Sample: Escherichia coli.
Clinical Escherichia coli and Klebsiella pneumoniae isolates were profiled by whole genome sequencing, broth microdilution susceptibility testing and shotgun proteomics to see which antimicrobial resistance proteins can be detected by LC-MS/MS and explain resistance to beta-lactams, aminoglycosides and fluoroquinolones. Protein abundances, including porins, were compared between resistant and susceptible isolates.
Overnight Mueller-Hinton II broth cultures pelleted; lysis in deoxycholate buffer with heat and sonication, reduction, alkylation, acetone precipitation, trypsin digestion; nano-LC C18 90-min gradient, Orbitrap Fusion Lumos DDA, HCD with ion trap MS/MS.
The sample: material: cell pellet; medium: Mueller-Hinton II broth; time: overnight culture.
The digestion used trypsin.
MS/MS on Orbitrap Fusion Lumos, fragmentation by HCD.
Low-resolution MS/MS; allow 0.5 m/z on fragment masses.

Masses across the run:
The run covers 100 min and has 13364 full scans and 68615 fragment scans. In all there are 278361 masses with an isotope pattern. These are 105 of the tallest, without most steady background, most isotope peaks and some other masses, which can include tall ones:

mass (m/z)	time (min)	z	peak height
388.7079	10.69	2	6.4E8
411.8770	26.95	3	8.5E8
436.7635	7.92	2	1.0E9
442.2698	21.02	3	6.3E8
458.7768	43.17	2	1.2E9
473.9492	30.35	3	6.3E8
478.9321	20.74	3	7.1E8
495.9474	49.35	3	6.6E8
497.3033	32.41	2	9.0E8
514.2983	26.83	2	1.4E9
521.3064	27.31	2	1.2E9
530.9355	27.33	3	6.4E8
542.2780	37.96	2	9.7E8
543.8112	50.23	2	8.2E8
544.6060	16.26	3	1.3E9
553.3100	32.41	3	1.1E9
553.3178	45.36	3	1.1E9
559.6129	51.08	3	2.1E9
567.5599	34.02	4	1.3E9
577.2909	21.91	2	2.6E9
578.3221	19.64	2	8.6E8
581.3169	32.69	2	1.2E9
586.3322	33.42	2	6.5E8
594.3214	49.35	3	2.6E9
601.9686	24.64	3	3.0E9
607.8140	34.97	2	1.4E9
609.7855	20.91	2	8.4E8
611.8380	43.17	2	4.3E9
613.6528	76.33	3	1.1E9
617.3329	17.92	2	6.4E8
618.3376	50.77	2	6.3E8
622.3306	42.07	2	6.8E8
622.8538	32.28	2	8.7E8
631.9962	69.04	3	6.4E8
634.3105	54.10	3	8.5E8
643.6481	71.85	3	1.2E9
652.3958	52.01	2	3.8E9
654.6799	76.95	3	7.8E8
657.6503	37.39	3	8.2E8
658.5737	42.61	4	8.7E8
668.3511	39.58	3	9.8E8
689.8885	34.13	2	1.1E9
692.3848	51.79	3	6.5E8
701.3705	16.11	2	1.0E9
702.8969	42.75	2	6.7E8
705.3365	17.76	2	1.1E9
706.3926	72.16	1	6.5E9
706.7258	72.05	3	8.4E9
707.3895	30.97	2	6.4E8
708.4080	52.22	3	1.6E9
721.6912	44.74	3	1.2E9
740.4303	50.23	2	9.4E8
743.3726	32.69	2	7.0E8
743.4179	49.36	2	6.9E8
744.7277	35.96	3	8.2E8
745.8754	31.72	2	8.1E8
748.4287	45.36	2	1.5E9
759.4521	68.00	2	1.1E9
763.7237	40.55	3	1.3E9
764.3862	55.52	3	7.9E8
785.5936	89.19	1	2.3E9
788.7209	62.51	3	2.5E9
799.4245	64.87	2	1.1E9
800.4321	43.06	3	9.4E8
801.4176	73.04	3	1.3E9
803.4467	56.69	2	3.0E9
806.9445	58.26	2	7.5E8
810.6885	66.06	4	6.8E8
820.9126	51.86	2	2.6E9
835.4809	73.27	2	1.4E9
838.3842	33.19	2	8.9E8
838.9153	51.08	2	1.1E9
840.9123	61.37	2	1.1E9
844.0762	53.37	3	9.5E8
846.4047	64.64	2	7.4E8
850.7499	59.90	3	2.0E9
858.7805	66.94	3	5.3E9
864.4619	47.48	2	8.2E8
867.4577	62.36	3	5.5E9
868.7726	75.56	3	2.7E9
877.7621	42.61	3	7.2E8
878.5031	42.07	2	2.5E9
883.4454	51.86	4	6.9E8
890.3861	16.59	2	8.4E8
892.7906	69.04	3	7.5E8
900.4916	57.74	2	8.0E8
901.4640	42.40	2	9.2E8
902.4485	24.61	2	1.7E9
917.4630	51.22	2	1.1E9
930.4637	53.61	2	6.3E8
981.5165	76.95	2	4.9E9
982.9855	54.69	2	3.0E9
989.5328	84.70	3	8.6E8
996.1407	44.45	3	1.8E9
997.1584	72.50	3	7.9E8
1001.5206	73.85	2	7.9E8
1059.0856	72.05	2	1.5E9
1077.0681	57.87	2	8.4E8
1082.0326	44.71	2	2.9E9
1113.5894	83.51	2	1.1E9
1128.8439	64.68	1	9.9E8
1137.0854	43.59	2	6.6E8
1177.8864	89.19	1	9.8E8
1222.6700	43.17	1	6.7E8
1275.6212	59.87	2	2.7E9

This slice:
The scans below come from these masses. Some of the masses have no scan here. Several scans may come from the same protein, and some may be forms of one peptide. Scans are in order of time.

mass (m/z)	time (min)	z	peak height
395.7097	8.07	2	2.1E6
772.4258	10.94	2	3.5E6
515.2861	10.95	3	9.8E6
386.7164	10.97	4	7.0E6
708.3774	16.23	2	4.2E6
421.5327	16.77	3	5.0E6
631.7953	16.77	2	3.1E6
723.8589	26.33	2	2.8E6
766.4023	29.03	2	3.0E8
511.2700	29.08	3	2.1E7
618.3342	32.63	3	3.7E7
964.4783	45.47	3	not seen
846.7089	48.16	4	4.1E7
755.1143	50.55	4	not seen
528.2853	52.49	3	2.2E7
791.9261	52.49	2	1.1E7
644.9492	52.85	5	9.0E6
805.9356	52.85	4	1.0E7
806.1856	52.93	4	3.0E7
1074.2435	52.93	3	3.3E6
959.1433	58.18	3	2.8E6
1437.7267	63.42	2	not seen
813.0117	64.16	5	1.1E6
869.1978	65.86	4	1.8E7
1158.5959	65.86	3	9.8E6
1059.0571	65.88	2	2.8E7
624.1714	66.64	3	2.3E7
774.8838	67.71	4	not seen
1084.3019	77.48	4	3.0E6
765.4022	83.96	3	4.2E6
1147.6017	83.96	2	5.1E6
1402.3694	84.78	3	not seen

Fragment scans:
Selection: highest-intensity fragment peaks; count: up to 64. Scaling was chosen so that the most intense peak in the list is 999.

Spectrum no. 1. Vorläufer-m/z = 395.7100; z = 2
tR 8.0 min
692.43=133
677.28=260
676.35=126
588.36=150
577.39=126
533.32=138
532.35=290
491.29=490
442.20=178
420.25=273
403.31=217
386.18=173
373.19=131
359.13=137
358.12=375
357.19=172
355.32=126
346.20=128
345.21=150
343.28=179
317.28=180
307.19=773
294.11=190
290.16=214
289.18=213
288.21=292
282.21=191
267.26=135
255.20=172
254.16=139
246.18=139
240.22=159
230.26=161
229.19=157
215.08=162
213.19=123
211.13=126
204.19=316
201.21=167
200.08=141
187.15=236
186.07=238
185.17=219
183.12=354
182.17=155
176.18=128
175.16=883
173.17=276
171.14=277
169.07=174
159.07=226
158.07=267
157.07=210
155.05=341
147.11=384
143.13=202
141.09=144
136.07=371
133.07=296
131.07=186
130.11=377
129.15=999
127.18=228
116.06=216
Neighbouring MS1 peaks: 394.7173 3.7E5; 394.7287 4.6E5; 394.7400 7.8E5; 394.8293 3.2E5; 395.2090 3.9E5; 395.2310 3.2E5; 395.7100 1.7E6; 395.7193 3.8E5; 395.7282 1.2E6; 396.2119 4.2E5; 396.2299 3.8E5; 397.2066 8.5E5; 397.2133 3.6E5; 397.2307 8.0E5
Peptide call: EAVALC[Carbamidomethyl]K - 0.99
Source protein: Hexitol phosphatase B (hxpB, Q7ADF8)
Assignments: 147.11: y1; 307.19: y2; 420.25: y3; 491.29: y4; 201.21: b2; 129.15: y1-H2O; 183.12: b2-H2O; 282.21: b3-H2O; 173.17: a2

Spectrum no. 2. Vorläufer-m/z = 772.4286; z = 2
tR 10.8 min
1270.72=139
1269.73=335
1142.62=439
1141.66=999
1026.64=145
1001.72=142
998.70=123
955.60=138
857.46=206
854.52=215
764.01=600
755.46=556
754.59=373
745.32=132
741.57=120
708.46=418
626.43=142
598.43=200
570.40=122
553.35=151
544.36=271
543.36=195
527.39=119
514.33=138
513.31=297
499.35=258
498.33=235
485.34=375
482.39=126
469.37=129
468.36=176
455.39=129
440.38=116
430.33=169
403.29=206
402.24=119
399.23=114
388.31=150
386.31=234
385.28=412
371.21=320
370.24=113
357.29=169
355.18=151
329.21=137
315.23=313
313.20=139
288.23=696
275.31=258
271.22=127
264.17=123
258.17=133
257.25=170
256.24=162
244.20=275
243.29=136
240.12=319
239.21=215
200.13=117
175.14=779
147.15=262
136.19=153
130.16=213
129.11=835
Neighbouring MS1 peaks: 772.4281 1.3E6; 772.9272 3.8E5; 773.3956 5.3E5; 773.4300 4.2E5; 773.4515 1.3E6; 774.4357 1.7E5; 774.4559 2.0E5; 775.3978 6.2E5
Peptide call: SGERLPTLTADQKK - 0.99
Source protein: Uncharacterized protein YiaF (yiaF, P0ADK2)
Assignments: 147.15: y1; 275.31: y2; 403.29: y3; 1001.72: y9; 430.33: b4; 543.36: b5; 741.57: b7; 371.21: b7^2; 854.52: b8; 955.60: b9; 1026.64: b10; 1141.66: b11; 1269.73: b12; 129.11: y1-H2O; 257.25: y2-H2O; 385.28: y3-H2O; 256.24: b3-H2O; 402.24: a4; 1142.62: b11 isotope

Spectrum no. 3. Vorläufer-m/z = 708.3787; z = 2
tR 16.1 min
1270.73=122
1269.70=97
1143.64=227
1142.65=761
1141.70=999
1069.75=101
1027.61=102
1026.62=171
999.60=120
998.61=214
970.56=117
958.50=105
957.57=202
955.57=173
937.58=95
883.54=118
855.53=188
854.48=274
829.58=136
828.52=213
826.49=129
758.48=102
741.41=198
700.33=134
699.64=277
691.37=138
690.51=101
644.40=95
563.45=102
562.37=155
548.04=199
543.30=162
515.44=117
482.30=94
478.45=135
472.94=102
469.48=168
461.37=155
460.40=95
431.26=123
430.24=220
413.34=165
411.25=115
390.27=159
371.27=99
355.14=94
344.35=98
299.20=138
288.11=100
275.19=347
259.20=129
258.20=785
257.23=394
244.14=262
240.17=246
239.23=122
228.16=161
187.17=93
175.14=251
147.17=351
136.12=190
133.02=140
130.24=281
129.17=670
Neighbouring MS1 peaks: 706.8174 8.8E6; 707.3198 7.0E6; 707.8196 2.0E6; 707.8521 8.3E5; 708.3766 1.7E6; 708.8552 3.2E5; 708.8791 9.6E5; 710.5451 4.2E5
Against scan 2, this peptide measures about 128.10 Da lighter. Shared peaks include scan 2's b5, b7, b8, b9, b10, b11, b12 and y1. Shifted by that mass: scan 2's y3 to 275.19 (y2 here).
Peptide call: SGERLPTLTADQK - 0.99
Source protein: Uncharacterized protein YiaF (yiaF, P0ADK2)
Assignments: 147.17: y1; 275.19: y2; 390.27: y3; 461.37: y4; 562.37: y5; 1142.65: y10; 430.24: b4; 543.30: b5; 741.41: b7; 854.48: b8; 955.57: b9; 478.45: b9^2; 1026.62: b10; 1141.70: b11; 1269.70: b12; 129.17: y1-H2O; 257.23: y2-H2O; 258.20: y2-NH3; 758.48: y7-H2O; 937.58: b9-H2O; 826.49: a8; 998.61: a10; 699.64: precursor-H2O^2; 1027.61: b10 isotope; 1143.64: y10 isotope

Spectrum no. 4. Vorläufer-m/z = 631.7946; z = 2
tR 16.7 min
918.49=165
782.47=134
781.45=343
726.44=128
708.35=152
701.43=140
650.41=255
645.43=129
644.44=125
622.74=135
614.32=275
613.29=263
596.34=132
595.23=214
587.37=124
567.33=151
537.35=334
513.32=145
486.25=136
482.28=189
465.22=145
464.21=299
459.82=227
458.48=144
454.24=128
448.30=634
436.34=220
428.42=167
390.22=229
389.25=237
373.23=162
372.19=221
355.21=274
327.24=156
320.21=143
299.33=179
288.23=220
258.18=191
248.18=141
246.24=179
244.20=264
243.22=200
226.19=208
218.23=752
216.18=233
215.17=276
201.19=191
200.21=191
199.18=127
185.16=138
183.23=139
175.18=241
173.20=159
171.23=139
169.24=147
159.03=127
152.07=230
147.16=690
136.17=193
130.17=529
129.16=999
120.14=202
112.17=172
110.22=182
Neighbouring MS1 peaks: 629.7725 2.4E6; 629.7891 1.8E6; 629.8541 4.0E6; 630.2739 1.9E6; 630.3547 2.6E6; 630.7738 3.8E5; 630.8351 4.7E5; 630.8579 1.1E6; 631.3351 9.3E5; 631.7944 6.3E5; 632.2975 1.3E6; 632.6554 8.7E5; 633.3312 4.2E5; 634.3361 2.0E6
Peptide call: ENTHMLFGDAK - 0.99
Source protein: NAD(P) transhydrogenase subunit beta (pntB, P0AB69)
Assignments: 147.16: y1; 218.23: y2; 390.22: y4; 537.35: y5; 650.41: y6; 781.45: y7; 918.49: y8; 459.82: y8^2; 567.33: y10^2; 244.20: b2; 482.28: b4; 613.29: b5; 726.44: b6; 129.16: y1-H2O; 200.21: y2-H2O; 226.19: b2-H2O; 327.24: b3-H2O; 464.21: b4-H2O; 595.23: b5-H2O; 708.35: b6-H2O; 454.24: a4; 622.74: precursor-H2O^2; 110.22: immonium H; 120.14: immonium F; 782.47: y7 isotope

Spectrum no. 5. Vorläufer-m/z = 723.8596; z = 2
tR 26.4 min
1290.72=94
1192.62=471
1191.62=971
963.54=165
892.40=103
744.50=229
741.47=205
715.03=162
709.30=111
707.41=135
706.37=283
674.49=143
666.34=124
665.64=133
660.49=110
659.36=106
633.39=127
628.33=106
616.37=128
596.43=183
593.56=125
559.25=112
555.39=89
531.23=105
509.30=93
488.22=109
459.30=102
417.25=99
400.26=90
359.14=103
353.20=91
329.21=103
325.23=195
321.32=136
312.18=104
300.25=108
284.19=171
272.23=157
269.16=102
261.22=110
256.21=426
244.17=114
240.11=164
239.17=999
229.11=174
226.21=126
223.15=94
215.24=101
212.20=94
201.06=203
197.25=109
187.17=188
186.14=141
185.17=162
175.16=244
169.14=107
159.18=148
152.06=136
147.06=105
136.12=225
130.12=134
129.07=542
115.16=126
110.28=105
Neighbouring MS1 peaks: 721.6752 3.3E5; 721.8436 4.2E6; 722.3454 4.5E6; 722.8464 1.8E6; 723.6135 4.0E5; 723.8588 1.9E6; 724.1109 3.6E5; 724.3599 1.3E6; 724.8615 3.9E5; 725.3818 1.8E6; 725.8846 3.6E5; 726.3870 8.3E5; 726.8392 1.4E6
Peptide call: VRPMAWSC[Carbamidomethyl]LGGGR - 0.99
Source protein: Oxidoreductase YdhF (ydhF, P76187)
Assignments: 175.16: y1; 459.30: y5; 706.37: y7; 892.40: y8; 963.54: y9; 1191.62: y11; 596.43: y11^2; 674.49: y12^2; 256.21: b2; 353.20: b3; 555.39: b5; 741.47: b6; 272.23: y3-NH3; 329.21: y4-NH3; 239.17: b2-NH3; 325.23: a3; 715.03: precursor-H2O^2; 159.18: immonium W; 707.41: y7 isotope; 1192.62: y11 isotope

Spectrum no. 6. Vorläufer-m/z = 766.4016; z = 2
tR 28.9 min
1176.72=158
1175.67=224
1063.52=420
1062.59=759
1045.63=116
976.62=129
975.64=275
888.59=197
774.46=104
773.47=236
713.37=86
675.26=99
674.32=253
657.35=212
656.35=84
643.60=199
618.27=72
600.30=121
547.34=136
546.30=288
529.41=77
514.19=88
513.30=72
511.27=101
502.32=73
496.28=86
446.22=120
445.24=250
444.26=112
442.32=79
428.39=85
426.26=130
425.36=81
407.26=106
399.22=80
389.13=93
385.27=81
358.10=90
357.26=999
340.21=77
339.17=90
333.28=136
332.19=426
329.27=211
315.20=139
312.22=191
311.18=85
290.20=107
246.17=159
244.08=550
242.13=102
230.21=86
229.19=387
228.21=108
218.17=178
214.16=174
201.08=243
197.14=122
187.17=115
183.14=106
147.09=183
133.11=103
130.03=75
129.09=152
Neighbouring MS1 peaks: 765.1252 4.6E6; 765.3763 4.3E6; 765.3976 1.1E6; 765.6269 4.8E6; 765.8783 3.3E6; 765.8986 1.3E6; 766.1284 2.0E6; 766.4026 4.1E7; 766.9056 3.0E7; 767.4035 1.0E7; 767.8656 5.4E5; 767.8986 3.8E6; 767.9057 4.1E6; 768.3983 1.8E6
Peptide call: IDQLSSDVQTLNAK - 0.99
Source protein: Major outer membrane lipoprotein Lpp (lpp, P69778)
Assignments: 147.09: y1; 218.17: y2; 332.19: y3; 445.24: y4; 546.30: y5; 674.32: y6; 773.47: y7; 888.59: y8; 975.64: y9; 1062.59: y10; 1175.67: y11; 229.19: b2; 357.26: b3; 129.09: y1-H2O; 315.20: y3-NH3; 656.35: y6-H2O; 657.35: y6-NH3; 339.17: b3-H2O; 329.27: a3; 442.32: a4; 201.08: a2 or y2-NH3; 358.10: b3 isotope; 547.34: y5 isotope; 675.26: y6 isotope; 774.46: y7 isotope; 976.62: y9 isotope; 1063.52: y10 isotope; 1176.72: y11 isotope

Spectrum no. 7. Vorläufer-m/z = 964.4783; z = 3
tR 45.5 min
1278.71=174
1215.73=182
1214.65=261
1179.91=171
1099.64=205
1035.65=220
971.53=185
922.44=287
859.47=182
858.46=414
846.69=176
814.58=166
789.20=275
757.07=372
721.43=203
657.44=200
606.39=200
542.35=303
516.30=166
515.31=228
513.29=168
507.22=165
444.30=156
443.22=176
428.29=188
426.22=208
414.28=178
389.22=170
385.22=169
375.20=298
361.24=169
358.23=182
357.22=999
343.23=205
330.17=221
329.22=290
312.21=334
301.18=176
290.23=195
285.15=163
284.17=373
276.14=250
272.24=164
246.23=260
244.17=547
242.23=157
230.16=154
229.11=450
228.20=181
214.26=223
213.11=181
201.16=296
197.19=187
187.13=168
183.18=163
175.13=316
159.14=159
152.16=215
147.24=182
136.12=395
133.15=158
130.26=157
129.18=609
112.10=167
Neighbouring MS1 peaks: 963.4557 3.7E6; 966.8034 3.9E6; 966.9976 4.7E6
Peptide call: IDQLSSDVQTLNAKVDQLSNDVNAM[Oxidation]R as its M+1 isotope - 0.65; IDQLSSDVQTLN[Deamidated]AKVDQLSNDVNAM[Oxidation]R - 0.15; something unlisted - 0.20
Source protein: Major outer membrane lipoprotein Lpp (lpp, P69778)
Assignments (best match): 175.13: y1; 197.19: y3^2; 507.22: y4; 606.39: y5; 721.43: y6; 361.24: y6^2; 922.44: y8; 1035.65: y9; 1278.71: y11; 789.20: y14^2; 229.11: b2; 357.22: b3; 858.46: b8; 375.20: y3-H2O; 201.16: a2; 329.22: a3; 358.23: b3 isotope; 859.47: b8 isotope

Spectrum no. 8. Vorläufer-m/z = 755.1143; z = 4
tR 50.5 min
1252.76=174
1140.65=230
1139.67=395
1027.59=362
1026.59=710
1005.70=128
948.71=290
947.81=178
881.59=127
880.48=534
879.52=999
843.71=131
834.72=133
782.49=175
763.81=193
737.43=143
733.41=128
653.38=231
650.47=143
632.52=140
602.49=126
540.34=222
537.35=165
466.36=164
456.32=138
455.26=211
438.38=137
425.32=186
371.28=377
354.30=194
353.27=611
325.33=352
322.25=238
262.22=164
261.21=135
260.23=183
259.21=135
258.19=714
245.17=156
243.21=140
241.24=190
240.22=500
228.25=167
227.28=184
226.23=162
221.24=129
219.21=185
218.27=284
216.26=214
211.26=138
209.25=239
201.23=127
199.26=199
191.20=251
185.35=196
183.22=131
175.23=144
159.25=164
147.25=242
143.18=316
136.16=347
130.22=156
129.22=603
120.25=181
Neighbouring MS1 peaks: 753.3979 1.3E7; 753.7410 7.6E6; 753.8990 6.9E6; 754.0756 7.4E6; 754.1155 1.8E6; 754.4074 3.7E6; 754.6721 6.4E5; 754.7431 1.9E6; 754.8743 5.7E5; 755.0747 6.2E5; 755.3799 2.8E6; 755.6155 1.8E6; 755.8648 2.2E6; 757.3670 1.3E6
Against scan 4, this peptide measures about 1754.85 Da heavier. Recurring here: scan 4's y1, y2, y5 and y6.
Peptide call: SMNTGYAGVQNPLFFKENTHMLFGDAK - 0.90
Source protein: NAD(P) transhydrogenase subunit beta (pntB, P0AB69)
Assignments: 147.25: y1; 218.27: y2; 537.35: y5; 650.47: y6; 782.49: b8; 129.22: y1-H2O; 191.20: a2; 120.25: immonium F; 136.16: immonium Y

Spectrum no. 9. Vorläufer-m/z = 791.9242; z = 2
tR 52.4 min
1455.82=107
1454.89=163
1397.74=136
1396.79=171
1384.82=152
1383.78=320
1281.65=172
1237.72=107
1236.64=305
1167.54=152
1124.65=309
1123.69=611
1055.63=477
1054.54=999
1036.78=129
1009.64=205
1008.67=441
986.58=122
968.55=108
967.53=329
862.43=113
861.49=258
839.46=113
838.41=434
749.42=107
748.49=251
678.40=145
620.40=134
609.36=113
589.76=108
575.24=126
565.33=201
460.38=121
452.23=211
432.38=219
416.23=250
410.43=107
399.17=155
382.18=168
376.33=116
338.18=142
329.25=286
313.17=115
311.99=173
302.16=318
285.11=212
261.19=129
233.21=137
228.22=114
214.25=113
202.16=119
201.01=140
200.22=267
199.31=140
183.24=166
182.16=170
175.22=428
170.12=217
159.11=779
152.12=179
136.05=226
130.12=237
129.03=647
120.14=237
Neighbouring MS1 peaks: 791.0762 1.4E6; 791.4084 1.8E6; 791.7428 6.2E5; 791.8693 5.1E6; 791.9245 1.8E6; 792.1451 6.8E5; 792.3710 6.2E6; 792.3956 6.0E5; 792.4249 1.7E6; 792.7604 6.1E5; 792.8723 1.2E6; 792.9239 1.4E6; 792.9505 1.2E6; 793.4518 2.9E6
Peptide call: KAFIDFLQNTVMR - 0.99
Source protein: Uncharacterized protein YiaF (yiaF, P0ADK2)
Assignments: 175.22: y1; 620.40: y5; 748.49: y6; 861.49: y7; 1008.67: y8; 1123.69: y9; 1236.64: y10; 1383.78: y11; 1454.89: y12; 200.22: b2; 460.38: b4; 182.16: b2-H2O; 329.25: b3-H2O; 432.38: a4; 120.14: immonium F; 749.42: y6 isotope; 862.43: y7 isotope; 1009.64: y8 isotope; 1124.65: y9 isotope; 1237.72: y10 isotope; 1384.82: y11 isotope; 1455.82: y12 isotope

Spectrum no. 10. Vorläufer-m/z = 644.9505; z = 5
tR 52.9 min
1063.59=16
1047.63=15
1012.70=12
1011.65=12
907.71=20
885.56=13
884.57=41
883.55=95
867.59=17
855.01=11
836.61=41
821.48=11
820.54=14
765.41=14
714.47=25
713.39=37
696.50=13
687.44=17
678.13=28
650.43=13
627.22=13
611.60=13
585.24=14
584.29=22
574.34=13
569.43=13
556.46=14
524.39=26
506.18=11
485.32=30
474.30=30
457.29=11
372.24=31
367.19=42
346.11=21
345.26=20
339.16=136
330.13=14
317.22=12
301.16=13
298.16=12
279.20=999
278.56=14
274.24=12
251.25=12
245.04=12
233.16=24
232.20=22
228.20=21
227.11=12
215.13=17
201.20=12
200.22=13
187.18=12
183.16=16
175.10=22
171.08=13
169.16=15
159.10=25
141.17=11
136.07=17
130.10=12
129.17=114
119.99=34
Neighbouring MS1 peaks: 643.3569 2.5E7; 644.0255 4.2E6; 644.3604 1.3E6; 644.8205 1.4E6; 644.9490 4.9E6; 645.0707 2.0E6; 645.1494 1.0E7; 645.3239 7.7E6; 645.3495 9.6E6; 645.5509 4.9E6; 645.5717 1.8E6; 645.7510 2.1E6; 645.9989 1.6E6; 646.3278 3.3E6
Peptide call: FSHLVEPGLNWKPTFIDEVKPVNVEAVR - 0.99
Source protein: Protein HflK (hflK, P0ABC8)
Assignments: 175.10: y1; 345.26: y3; 474.30: y4; 883.55: y8; 678.13: y12^2; 372.24: b3; 485.32: b4; 584.29: b5; 713.39: b6; 159.10: immonium W; 884.57: y8 isotope

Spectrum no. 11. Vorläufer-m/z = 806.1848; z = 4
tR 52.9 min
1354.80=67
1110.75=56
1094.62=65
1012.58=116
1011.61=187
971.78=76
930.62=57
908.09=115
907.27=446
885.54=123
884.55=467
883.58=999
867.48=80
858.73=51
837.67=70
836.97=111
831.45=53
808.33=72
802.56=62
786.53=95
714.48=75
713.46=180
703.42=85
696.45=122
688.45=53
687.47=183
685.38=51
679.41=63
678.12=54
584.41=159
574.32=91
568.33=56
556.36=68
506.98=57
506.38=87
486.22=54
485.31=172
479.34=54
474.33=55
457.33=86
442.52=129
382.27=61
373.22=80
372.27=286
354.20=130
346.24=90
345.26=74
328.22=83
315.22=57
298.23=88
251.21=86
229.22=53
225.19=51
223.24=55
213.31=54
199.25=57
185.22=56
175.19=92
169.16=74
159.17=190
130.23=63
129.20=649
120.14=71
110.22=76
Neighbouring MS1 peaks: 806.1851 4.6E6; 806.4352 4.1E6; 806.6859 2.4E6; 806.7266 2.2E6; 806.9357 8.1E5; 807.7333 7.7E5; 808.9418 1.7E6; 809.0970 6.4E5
Peptide call: FSHLVEPGLNWKPTFIDEVKPVNVEAVR as its M+1 isotope - 0.85; something unlisted - 0.15
Source protein: Protein HflK (hflK, P0ABC8)
Assignments: 175.19: y1; 345.26: y3; 474.33: y4; 687.47: y6; 786.53: y7; 883.58: y8; 442.52: y8^2; 1011.61: y9; 506.38: y9^2; 1110.75: y10; 1354.80: y12; 678.12: y12^2; 858.73: y15^2; 907.27: y16^2; 836.97: y22^3; 372.27: b3; 485.31: b4; 584.41: b5; 713.46: b6; 867.48: b8; 1094.62: b10; 328.22: y3-NH3; 354.20: b3-H2O; 457.33: y4-NH3 or a4; 110.22: immonium H; 159.17: immonium W; 373.22: b3 isotope; 486.22: b4 isotope; 688.45: y6 isotope; 714.48: b6 isotope; 884.55: y8 isotope; 1012.58: y9 isotope

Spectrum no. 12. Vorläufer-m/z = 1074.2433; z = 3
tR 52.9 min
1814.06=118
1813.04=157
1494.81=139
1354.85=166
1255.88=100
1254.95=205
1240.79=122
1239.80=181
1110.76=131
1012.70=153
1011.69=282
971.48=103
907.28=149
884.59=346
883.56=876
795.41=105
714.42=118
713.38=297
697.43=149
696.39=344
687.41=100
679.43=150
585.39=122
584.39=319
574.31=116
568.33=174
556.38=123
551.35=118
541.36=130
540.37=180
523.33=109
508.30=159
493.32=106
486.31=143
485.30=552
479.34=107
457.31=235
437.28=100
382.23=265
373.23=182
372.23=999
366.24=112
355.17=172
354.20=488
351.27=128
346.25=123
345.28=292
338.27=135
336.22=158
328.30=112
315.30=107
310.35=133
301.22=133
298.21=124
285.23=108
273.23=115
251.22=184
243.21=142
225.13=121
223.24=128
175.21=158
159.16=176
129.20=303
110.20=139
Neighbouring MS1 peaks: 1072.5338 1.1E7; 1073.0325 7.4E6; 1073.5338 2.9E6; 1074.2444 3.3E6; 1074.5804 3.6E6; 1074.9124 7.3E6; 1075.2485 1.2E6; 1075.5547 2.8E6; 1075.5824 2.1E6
Same neutral mass as scan 10, in a different charge state and at about the same time. The peaks in common include that scan's b3, b4, b5, b6, y1, y3 and y8.
Peptide call: FSHLVEPGLNWKPTFIDEVKPVNVEAVR - 0.99
Source protein: Protein HflK (hflK, P0ABC8)
Assignments: 175.21: y1; 345.28: y3; 687.41: y6; 883.56: y8; 1011.69: y9; 1110.76: y10; 1239.80: y11; 1354.85: y12; 1813.04: y16; 907.28: y16^2; 971.48: y17^2; 1254.95: y22^2; 372.23: b3; 485.30: b4; 243.21: b4^2; 584.39: b5; 713.38: b6; 328.30: y3-NH3; 354.20: b3-H2O; 457.31: y4-NH3 or a4; 556.38: y5-NH3 or a5; 110.20: immonium H; 159.16: immonium W; 355.17: b3-H2O isotope; 373.23: b3 isotope; 486.31: b4 isotope; 585.39: b5 isotope; 714.42: b6 isotope; 884.59: y8 isotope; 1012.70: y9 isotope; 1240.79: y11 isotope; 1814.06: y16 isotope

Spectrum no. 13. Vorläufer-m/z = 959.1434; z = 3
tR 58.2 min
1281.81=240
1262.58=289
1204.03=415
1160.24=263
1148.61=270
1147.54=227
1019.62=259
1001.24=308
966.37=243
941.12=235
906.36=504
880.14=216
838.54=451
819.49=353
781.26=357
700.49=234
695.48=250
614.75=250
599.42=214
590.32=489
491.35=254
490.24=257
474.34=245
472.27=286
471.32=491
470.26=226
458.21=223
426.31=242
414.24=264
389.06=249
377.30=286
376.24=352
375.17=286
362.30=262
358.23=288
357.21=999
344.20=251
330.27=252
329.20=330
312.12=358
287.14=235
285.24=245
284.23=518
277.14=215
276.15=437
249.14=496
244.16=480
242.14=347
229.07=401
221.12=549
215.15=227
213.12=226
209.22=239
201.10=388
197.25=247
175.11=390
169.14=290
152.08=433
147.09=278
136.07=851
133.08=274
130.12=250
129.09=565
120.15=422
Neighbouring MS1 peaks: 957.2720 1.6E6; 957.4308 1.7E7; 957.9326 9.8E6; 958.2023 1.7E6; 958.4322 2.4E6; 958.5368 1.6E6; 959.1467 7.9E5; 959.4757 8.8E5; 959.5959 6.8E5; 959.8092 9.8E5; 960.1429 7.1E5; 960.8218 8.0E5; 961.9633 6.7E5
Peptide call: IDQLSSDVQTLN[Deamidated]AKVDQLSNDVNAMR - 0.85; something unlisted - 0.15
Source protein: Major outer membrane lipoprotein Lpp (lpp, P69778)
Assignments: 175.11: y1; 590.32: y5; 819.49: y7; 906.36: y8; 1019.62: y9; 1147.54: y10; 1262.58: y11; 781.26: y14^2; 838.54: y15^2; 1160.24: y21^2; 1204.03: y22^2; 229.07: b2; 357.21: b3; 470.26: b4; 201.10: a2; 329.20: a3; 358.23: b3 isotope

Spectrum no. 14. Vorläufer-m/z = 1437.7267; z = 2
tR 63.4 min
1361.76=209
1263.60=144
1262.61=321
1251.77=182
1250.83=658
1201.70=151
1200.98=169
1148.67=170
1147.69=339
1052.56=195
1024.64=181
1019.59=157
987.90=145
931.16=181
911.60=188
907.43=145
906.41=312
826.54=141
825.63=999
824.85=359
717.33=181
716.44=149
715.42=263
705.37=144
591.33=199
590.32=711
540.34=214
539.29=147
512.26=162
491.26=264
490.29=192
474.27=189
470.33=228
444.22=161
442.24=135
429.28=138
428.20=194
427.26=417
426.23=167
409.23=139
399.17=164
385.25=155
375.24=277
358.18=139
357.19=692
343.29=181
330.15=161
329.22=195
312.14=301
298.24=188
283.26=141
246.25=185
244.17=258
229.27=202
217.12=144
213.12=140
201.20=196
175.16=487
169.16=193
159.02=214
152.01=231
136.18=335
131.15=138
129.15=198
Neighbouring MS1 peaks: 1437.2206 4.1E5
Against scan 13, this peptide measures about 0.97 Da lighter. Shared peaks include scan 13's b3, b4, y1, y5, y8, y9, y10 and y11.
Peptide call: IDQLSSDVQTLNAKVDQLSNDVNAMR - 0.90
Source protein: Major outer membrane lipoprotein Lpp (lpp, P69778)
Assignments: 175.16: y1; 491.26: y4; 590.32: y5; 705.37: y6; 906.41: y8; 1019.59: y9; 1147.69: y10; 1262.61: y11; 1361.76: y12; 229.27: b2; 357.19: b3; 470.33: b4; 474.27: y4-NH3; 1250.83: y23-H2O^2; 539.29: b5-H2O; 540.34: b5-NH3; 201.20: a2; 329.22: a3; 442.24: a4; 358.18: b3 isotope; 591.33: y5 isotope; 907.43: y8 isotope; 1148.67: y10 isotope; 1263.60: y11 isotope

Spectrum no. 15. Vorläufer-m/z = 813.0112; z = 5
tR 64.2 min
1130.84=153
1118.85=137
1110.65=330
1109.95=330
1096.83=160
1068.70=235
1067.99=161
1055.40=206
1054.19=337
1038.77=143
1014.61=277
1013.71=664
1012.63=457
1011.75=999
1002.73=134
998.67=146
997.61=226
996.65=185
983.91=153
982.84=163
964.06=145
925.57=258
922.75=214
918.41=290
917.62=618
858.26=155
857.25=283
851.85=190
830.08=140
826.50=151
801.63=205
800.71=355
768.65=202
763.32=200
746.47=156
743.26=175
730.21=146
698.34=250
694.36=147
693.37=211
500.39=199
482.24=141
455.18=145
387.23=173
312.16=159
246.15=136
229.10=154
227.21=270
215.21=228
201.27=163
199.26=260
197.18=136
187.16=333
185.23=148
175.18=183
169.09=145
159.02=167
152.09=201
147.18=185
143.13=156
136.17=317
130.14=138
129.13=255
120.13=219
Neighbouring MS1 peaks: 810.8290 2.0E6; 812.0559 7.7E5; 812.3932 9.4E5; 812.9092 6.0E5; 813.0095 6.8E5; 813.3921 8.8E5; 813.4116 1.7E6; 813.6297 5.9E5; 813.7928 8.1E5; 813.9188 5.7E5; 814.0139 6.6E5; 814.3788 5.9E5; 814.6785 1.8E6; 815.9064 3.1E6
Peptide call: SDTQRELEETIRPYDMGITLLDVNFQAARPPEEVK - 0.90
Source protein: Protein HflK (hflK, P0ABC8)
Assignments: 147.18: y1; 246.15: y2; 698.34: y6; 925.57: y8; 996.65: y9; 693.37: y12^2; 800.71: y14^2; 964.06: y17^2; 730.21: b12^2; 917.62: b15^2; 1011.75: b17^2; 1067.99: b18^2; 1118.85: b19^2; 129.13: y1-H2O; 229.10: y2-NH3; 120.13: immonium F; 136.17: immonium Y

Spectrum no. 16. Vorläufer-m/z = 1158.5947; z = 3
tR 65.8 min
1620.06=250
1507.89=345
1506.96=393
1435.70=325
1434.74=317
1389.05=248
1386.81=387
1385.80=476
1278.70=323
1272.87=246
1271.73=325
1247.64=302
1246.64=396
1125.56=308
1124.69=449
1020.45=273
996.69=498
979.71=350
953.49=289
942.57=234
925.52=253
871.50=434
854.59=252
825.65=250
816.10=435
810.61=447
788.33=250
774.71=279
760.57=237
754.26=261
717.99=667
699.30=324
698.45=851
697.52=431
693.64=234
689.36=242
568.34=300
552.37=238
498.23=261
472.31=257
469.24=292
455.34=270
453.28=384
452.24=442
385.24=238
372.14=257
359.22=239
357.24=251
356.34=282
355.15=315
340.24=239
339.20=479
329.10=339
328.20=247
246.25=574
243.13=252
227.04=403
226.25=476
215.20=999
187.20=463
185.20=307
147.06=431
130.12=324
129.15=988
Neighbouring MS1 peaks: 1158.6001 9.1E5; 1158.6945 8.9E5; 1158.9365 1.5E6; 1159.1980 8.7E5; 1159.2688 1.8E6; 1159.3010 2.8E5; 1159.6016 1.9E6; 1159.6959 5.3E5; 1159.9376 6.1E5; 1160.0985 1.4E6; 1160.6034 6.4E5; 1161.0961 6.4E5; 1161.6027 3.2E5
Against scan 15, the neutral mass is about 587.26 Da lighter. Recurring here: scan 15's y1, y2, y6, y8, y9 and y12^2. Moved by the same mass, divided by the ion's charge: that scan's b17^2 to 717.99 (b12^2 here), b18^2 to 774.71 (b13^2 here).
Peptide call: ELEETIRPYDMGITLLDVNFQAARPPEEVK - 0.98
Source protein: Protein HflK (hflK, P0ABC8)
Assignments: 147.06: y1; 246.25: y2; 698.45: y6; 854.59: y7; 925.52: y8; 996.69: y9; 1124.69: y10; 1271.73: y11; 1385.80: y12; 693.64: y12^2; 1020.45: y18^2; 243.13: b2; 372.14: b3; 871.50: b7; 1246.64: b10; 689.36: b11^2; 1434.74: b12; 717.99: b12^2; 774.71: b13^2; 1389.05: b24^2; 129.15: y1-H2O; 215.20: a2; 699.30: y6 isotope; 1125.56: y10 isotope; 1247.64: b10 isotope; 1272.87: y11 isotope; 1386.81: y12 isotope; 1435.70: b12 isotope

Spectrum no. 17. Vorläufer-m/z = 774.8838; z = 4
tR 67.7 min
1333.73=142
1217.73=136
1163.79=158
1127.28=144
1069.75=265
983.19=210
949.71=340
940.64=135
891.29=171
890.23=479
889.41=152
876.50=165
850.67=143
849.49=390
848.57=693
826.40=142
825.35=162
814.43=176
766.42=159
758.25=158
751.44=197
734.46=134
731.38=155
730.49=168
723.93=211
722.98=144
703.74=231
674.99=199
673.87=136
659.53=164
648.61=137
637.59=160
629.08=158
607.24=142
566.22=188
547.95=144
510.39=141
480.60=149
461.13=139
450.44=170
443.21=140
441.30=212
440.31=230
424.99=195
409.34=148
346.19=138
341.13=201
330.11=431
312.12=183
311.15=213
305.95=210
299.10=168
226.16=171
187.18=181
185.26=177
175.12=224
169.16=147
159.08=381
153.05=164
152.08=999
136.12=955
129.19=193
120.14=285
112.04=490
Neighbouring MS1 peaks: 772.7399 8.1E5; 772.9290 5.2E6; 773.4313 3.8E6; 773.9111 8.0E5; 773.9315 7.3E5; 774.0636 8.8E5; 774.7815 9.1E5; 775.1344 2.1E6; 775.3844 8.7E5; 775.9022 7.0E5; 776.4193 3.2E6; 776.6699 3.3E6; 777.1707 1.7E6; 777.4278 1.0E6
Peptide call: DMHSGTFNPQDFAWQGLTLTPAAAIHIR as its M+1 isotope - 0.70; DMHSGTFN[Deamidated]PQDFAWQGLTLTPAAAIHIR - 0.15; something unlisted - 0.15
Source protein: Iron-sulfur cluster assembly protein SufA (sufA, P77667)
Assignments (best match): 175.12: y1; 751.44: y7; 848.57: y8; 949.71: y9; 1163.79: y11; 1333.73: y13; 629.08: b6; 890.23: b8; 734.46: y7-NH3; 758.25: b7-H2O; 443.21: a4; 424.99: y8^2 or y3; 120.14: immonium F; 159.08: immonium W; 849.49: y8 isotope; 891.29: b8 isotope

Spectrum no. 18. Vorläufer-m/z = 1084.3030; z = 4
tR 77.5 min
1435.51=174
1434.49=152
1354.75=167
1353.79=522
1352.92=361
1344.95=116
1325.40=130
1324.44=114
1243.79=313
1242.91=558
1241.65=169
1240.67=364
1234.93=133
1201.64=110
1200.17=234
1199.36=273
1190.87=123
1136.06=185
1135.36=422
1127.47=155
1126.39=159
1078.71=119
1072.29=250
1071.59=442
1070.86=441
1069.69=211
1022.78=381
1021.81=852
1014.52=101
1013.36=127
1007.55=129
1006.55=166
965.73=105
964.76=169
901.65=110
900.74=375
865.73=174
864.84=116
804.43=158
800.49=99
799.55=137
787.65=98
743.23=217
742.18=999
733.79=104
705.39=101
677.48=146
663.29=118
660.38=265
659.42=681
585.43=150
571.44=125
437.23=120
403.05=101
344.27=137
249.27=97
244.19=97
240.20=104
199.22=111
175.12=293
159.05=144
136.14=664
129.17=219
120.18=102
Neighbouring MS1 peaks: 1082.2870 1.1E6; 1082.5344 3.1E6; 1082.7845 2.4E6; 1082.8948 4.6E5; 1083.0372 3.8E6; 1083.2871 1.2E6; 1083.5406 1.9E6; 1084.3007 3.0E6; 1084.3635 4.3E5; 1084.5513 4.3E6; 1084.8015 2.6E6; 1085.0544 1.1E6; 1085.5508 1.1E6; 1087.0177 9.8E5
Peptide call: KQFGPFVSDYAILYGYSQQVNQAMDSGLRPVVDSVNAIR as its M+1 isotope - 0.65; KQFGPFVSDYAILYGYSQQVN[Deamidated]QAMDSGLRPVVDSVNAIR - 0.10; something unlisted - 0.25
Source protein: Uncharacterized protein YiaF (yiaF, P0ADK2), if the peptide is right
Assignments (best match): 175.12: y1; 659.42: y6; 1069.69: y10; 742.18: y14^2; 799.55: y15^2; 900.74: y17^2; 964.76: y18^2; 1021.81: y19^2; 1070.86: y20^2; 1135.36: y21^2; 1199.36: y22^2; 1242.91: y23^2; 1324.44: y24^2; 1352.92: y25^2; 1434.49: y26^2; 129.17: b2^2; 705.39: b6; 804.43: b7; 403.05: b7^2; 1006.55: b9; 585.43: b10^2; 1240.67: b11; 1353.79: b12; 240.20: b2-NH3; 677.48: b12^2 or a6; 120.18: immonium F; 136.14: immonium Y; 660.38: y6 isotope; 1007.55: b9 isotope; 1241.65: b11 isotope; 1354.75: b12 isotope

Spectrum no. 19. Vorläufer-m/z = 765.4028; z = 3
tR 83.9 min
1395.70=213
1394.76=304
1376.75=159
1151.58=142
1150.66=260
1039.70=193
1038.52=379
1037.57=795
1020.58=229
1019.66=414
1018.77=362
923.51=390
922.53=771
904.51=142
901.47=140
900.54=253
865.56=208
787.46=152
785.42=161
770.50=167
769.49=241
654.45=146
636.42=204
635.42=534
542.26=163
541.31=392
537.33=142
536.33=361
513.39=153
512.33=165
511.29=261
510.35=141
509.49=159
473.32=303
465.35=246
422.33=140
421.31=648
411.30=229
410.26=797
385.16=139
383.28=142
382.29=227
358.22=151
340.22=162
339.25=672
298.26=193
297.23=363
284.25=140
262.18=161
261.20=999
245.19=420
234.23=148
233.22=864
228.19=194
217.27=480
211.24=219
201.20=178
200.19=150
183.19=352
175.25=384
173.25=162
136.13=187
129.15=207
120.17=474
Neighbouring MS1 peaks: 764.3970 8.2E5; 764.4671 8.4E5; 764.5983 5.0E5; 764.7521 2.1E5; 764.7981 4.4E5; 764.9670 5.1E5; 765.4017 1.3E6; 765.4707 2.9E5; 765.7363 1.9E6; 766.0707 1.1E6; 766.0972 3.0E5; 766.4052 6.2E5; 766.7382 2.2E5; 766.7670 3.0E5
Peptide call: LFVPLQAMPFIDGTEVDFVR - 0.99
Source protein: Iron-sulfur cluster assembly protein SufA (sufA, P77667)
Assignments: 175.25: y1; 421.31: y3; 211.24: y3^2; 536.33: y4; 635.42: y5; 865.56: y7; 922.53: y8; 1037.57: y9; 1150.66: y10; 1394.76: y12; 261.20: b2; 769.49: b7; 900.54: b8; 904.51: y8-H2O; 1376.75: y12-H2O; 233.22: a2; 120.17: immonium F; 422.33: y3 isotope; 537.33: y4 isotope; 636.42: y5 isotope; 901.47: b8 isotope; 923.51: y8 isotope; 1038.52: y9 isotope; 1151.58: y10 isotope; 1395.70: y12 isotope

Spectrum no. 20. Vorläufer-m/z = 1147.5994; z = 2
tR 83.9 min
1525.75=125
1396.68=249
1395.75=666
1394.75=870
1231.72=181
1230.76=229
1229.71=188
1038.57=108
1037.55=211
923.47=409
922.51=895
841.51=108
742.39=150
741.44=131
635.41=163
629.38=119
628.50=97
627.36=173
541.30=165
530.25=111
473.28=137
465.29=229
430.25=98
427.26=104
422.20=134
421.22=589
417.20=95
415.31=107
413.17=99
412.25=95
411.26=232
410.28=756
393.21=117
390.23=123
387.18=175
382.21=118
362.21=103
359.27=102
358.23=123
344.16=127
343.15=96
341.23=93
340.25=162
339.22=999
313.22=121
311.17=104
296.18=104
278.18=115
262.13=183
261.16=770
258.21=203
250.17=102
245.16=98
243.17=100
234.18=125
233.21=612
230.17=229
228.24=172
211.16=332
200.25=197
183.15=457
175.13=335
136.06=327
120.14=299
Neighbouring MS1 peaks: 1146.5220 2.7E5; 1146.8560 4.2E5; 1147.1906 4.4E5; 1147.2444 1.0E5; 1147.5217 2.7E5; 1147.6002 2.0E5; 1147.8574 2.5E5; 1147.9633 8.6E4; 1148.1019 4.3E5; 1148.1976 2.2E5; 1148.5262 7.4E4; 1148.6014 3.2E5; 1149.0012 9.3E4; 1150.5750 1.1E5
The same neutral mass as scan 19, in a different charge state and at about the same time. Shared peaks include scan 19's b2, y1, y3, y5, y8, y9 and y12.
Peptide call: LFVPLQAMPFIDGTEVDFVR - 0.90
Source protein: Iron-sulfur cluster assembly protein SufA (sufA, P77667)
Assignments: 175.13: y1; 421.22: y3; 635.41: y5; 922.51: y8; 1037.55: y9; 1394.75: y12; 1525.75: y13; 261.16: b2; 243.17: b2-H2O; 233.21: a2; 741.44: a7; 1229.71: a11; 120.14: immonium F; 422.20: y3 isotope; 923.47: y8 isotope; 1038.57: y9 isotope; 1395.75: y12 isotope

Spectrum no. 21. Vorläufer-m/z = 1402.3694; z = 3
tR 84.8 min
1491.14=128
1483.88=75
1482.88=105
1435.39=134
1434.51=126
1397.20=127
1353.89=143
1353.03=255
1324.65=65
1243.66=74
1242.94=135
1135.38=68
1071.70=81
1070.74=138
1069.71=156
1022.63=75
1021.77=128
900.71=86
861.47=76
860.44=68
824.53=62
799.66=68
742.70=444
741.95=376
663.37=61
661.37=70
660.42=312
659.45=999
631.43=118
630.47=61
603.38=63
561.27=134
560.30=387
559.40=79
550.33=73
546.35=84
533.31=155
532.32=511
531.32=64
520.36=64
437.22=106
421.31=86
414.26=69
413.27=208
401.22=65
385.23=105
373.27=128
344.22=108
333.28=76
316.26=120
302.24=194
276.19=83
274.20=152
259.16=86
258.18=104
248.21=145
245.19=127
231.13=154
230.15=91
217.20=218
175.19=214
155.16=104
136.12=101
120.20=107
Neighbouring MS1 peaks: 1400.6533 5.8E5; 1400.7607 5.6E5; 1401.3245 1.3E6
Peptide call: QFGPFVSDYAILYGYSQQVNQAMDSGLRPVVDSVNAIR - 0.90
Source protein: Uncharacterized protein YiaF (yiaF, P0ADK2)
Assignments: 175.19: y1; 659.45: y6; 437.22: y8^2; 1069.71: y10; 1482.88: y14; 741.95: y14^2; 799.66: y15^2; 900.71: y17^2; 1021.77: y19^2; 1135.38: y21^2; 1242.94: y23^2; 1324.65: y24^2; 276.19: b2; 333.28: b3; 258.18: b2-H2O; 316.26: b3-NH3; 413.27: b4-NH3; 559.40: b5-H2O; 560.30: b5-NH3; 860.44: b8-H2O; 248.21: a2; 1353.03: y25^2 or b24-H2O^2; 1434.51: y26^2 or b26^2; 1491.14: y27^2 or b27^2; 120.20: immonium F; 136.12: immonium Y; 414.26: b4-NH3 isotope; 561.27: b5-NH3 isotope; 660.42: y6 isotope

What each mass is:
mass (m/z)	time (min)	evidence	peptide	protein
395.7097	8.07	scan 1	EAVALC[Carbamidomethyl]K	hxpB
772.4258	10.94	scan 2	SGERLPTLTADQKK	yiaF
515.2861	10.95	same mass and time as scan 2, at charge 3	SGERLPTLTADQKK	yiaF
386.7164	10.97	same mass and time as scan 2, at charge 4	SGERLPTLTADQKK	yiaF
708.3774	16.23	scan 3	SGERLPTLTADQK	yiaF
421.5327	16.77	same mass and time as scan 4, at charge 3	ENTHMLFGDAK	pntB
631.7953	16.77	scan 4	ENTHMLFGDAK	pntB
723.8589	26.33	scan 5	VRPMAWSC[Carbamidomethyl]LGGGR	ydhF
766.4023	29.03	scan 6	IDQLSSDVQTLNAK	lpp
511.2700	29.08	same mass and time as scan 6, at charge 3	IDQLSSDVQTLNAK	lpp
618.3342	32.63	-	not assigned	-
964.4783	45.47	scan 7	IDQLSSDVQTLNAKVDQLSNDVNAM[Oxidation]R as its M+1 isotope (modification uncertain)	lpp
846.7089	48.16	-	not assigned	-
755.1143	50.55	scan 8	SMNTGYAGVQNPLFFKENTHMLFGDAK	pntB
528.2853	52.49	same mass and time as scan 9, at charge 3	KAFIDFLQNTVMR	yiaF
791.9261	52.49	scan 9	KAFIDFLQNTVMR	yiaF
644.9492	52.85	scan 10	FSHLVEPGLNWKPTFIDEVKPVNVEAVR	hflK
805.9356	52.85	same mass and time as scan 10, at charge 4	FSHLVEPGLNWKPTFIDEVKPVNVEAVR	hflK
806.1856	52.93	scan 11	FSHLVEPGLNWKPTFIDEVKPVNVEAVR as its M+1 isotope	hflK
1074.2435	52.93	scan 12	FSHLVEPGLNWKPTFIDEVKPVNVEAVR	hflK
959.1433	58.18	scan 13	IDQLSSDVQTLN[Deamidated]AKVDQLSNDVNAMR	lpp
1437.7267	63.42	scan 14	IDQLSSDVQTLNAKVDQLSNDVNAMR	lpp
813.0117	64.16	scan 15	SDTQRELEETIRPYDMGITLLDVNFQAARPPEEVK	hflK
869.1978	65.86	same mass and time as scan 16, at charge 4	ELEETIRPYDMGITLLDVNFQAARPPEEVK	hflK
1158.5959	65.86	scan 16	ELEETIRPYDMGITLLDVNFQAARPPEEVK	hflK
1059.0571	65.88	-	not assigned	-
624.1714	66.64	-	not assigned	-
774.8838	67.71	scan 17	DMHSGTFNPQDFAWQGLTLTPAAAIHIR as its M+1 isotope (uncertain)	sufA
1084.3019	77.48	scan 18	KQFGPFVSDYAILYGYSQQVNQAMDSGLRPVVDSVNAIR as its M+1 isotope (uncertain)	yiaF, if the peptide is right
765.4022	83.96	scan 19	LFVPLQAMPFIDGTEVDFVR	sufA
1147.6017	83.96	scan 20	LFVPLQAMPFIDGTEVDFVR	sufA
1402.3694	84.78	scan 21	QFGPFVSDYAILYGYSQQVNQAMDSGLRPVVDSVNAIR	yiaF

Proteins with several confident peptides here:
- Scans 2, 3, 9 and 21: 4 peptides of Uncharacterized protein YiaF (yiaF, P0ADK2). These scans cover residues 35-99 of its 236 residues. Scan 18 may belong here too.
- Scans 4 and 8: 2 peptides of NAD(P) transhydrogenase subunit beta (pntB, P0AB69). These scans cover residues 426-452 of its 462 residues.
- Scans 6, 7, 13 and 14: 2 peptides of Major outer membrane lipoprotein Lpp (lpp, P69778). These scans cover residues 27-52 of its 78 residues.
- Scans 10, 11, 12, 15 and 16: 3 peptides of Protein HflK (hflK, P0ABC8). These scans cover residues 114-141 and 214-248 of its 419 residues.
- Scans 17, 19 and 20: 2 peptides of Iron-sulfur cluster assembly protein SufA (sufA, P77667). These scans cover residues 2-29 and 77-96 of its 122 residues.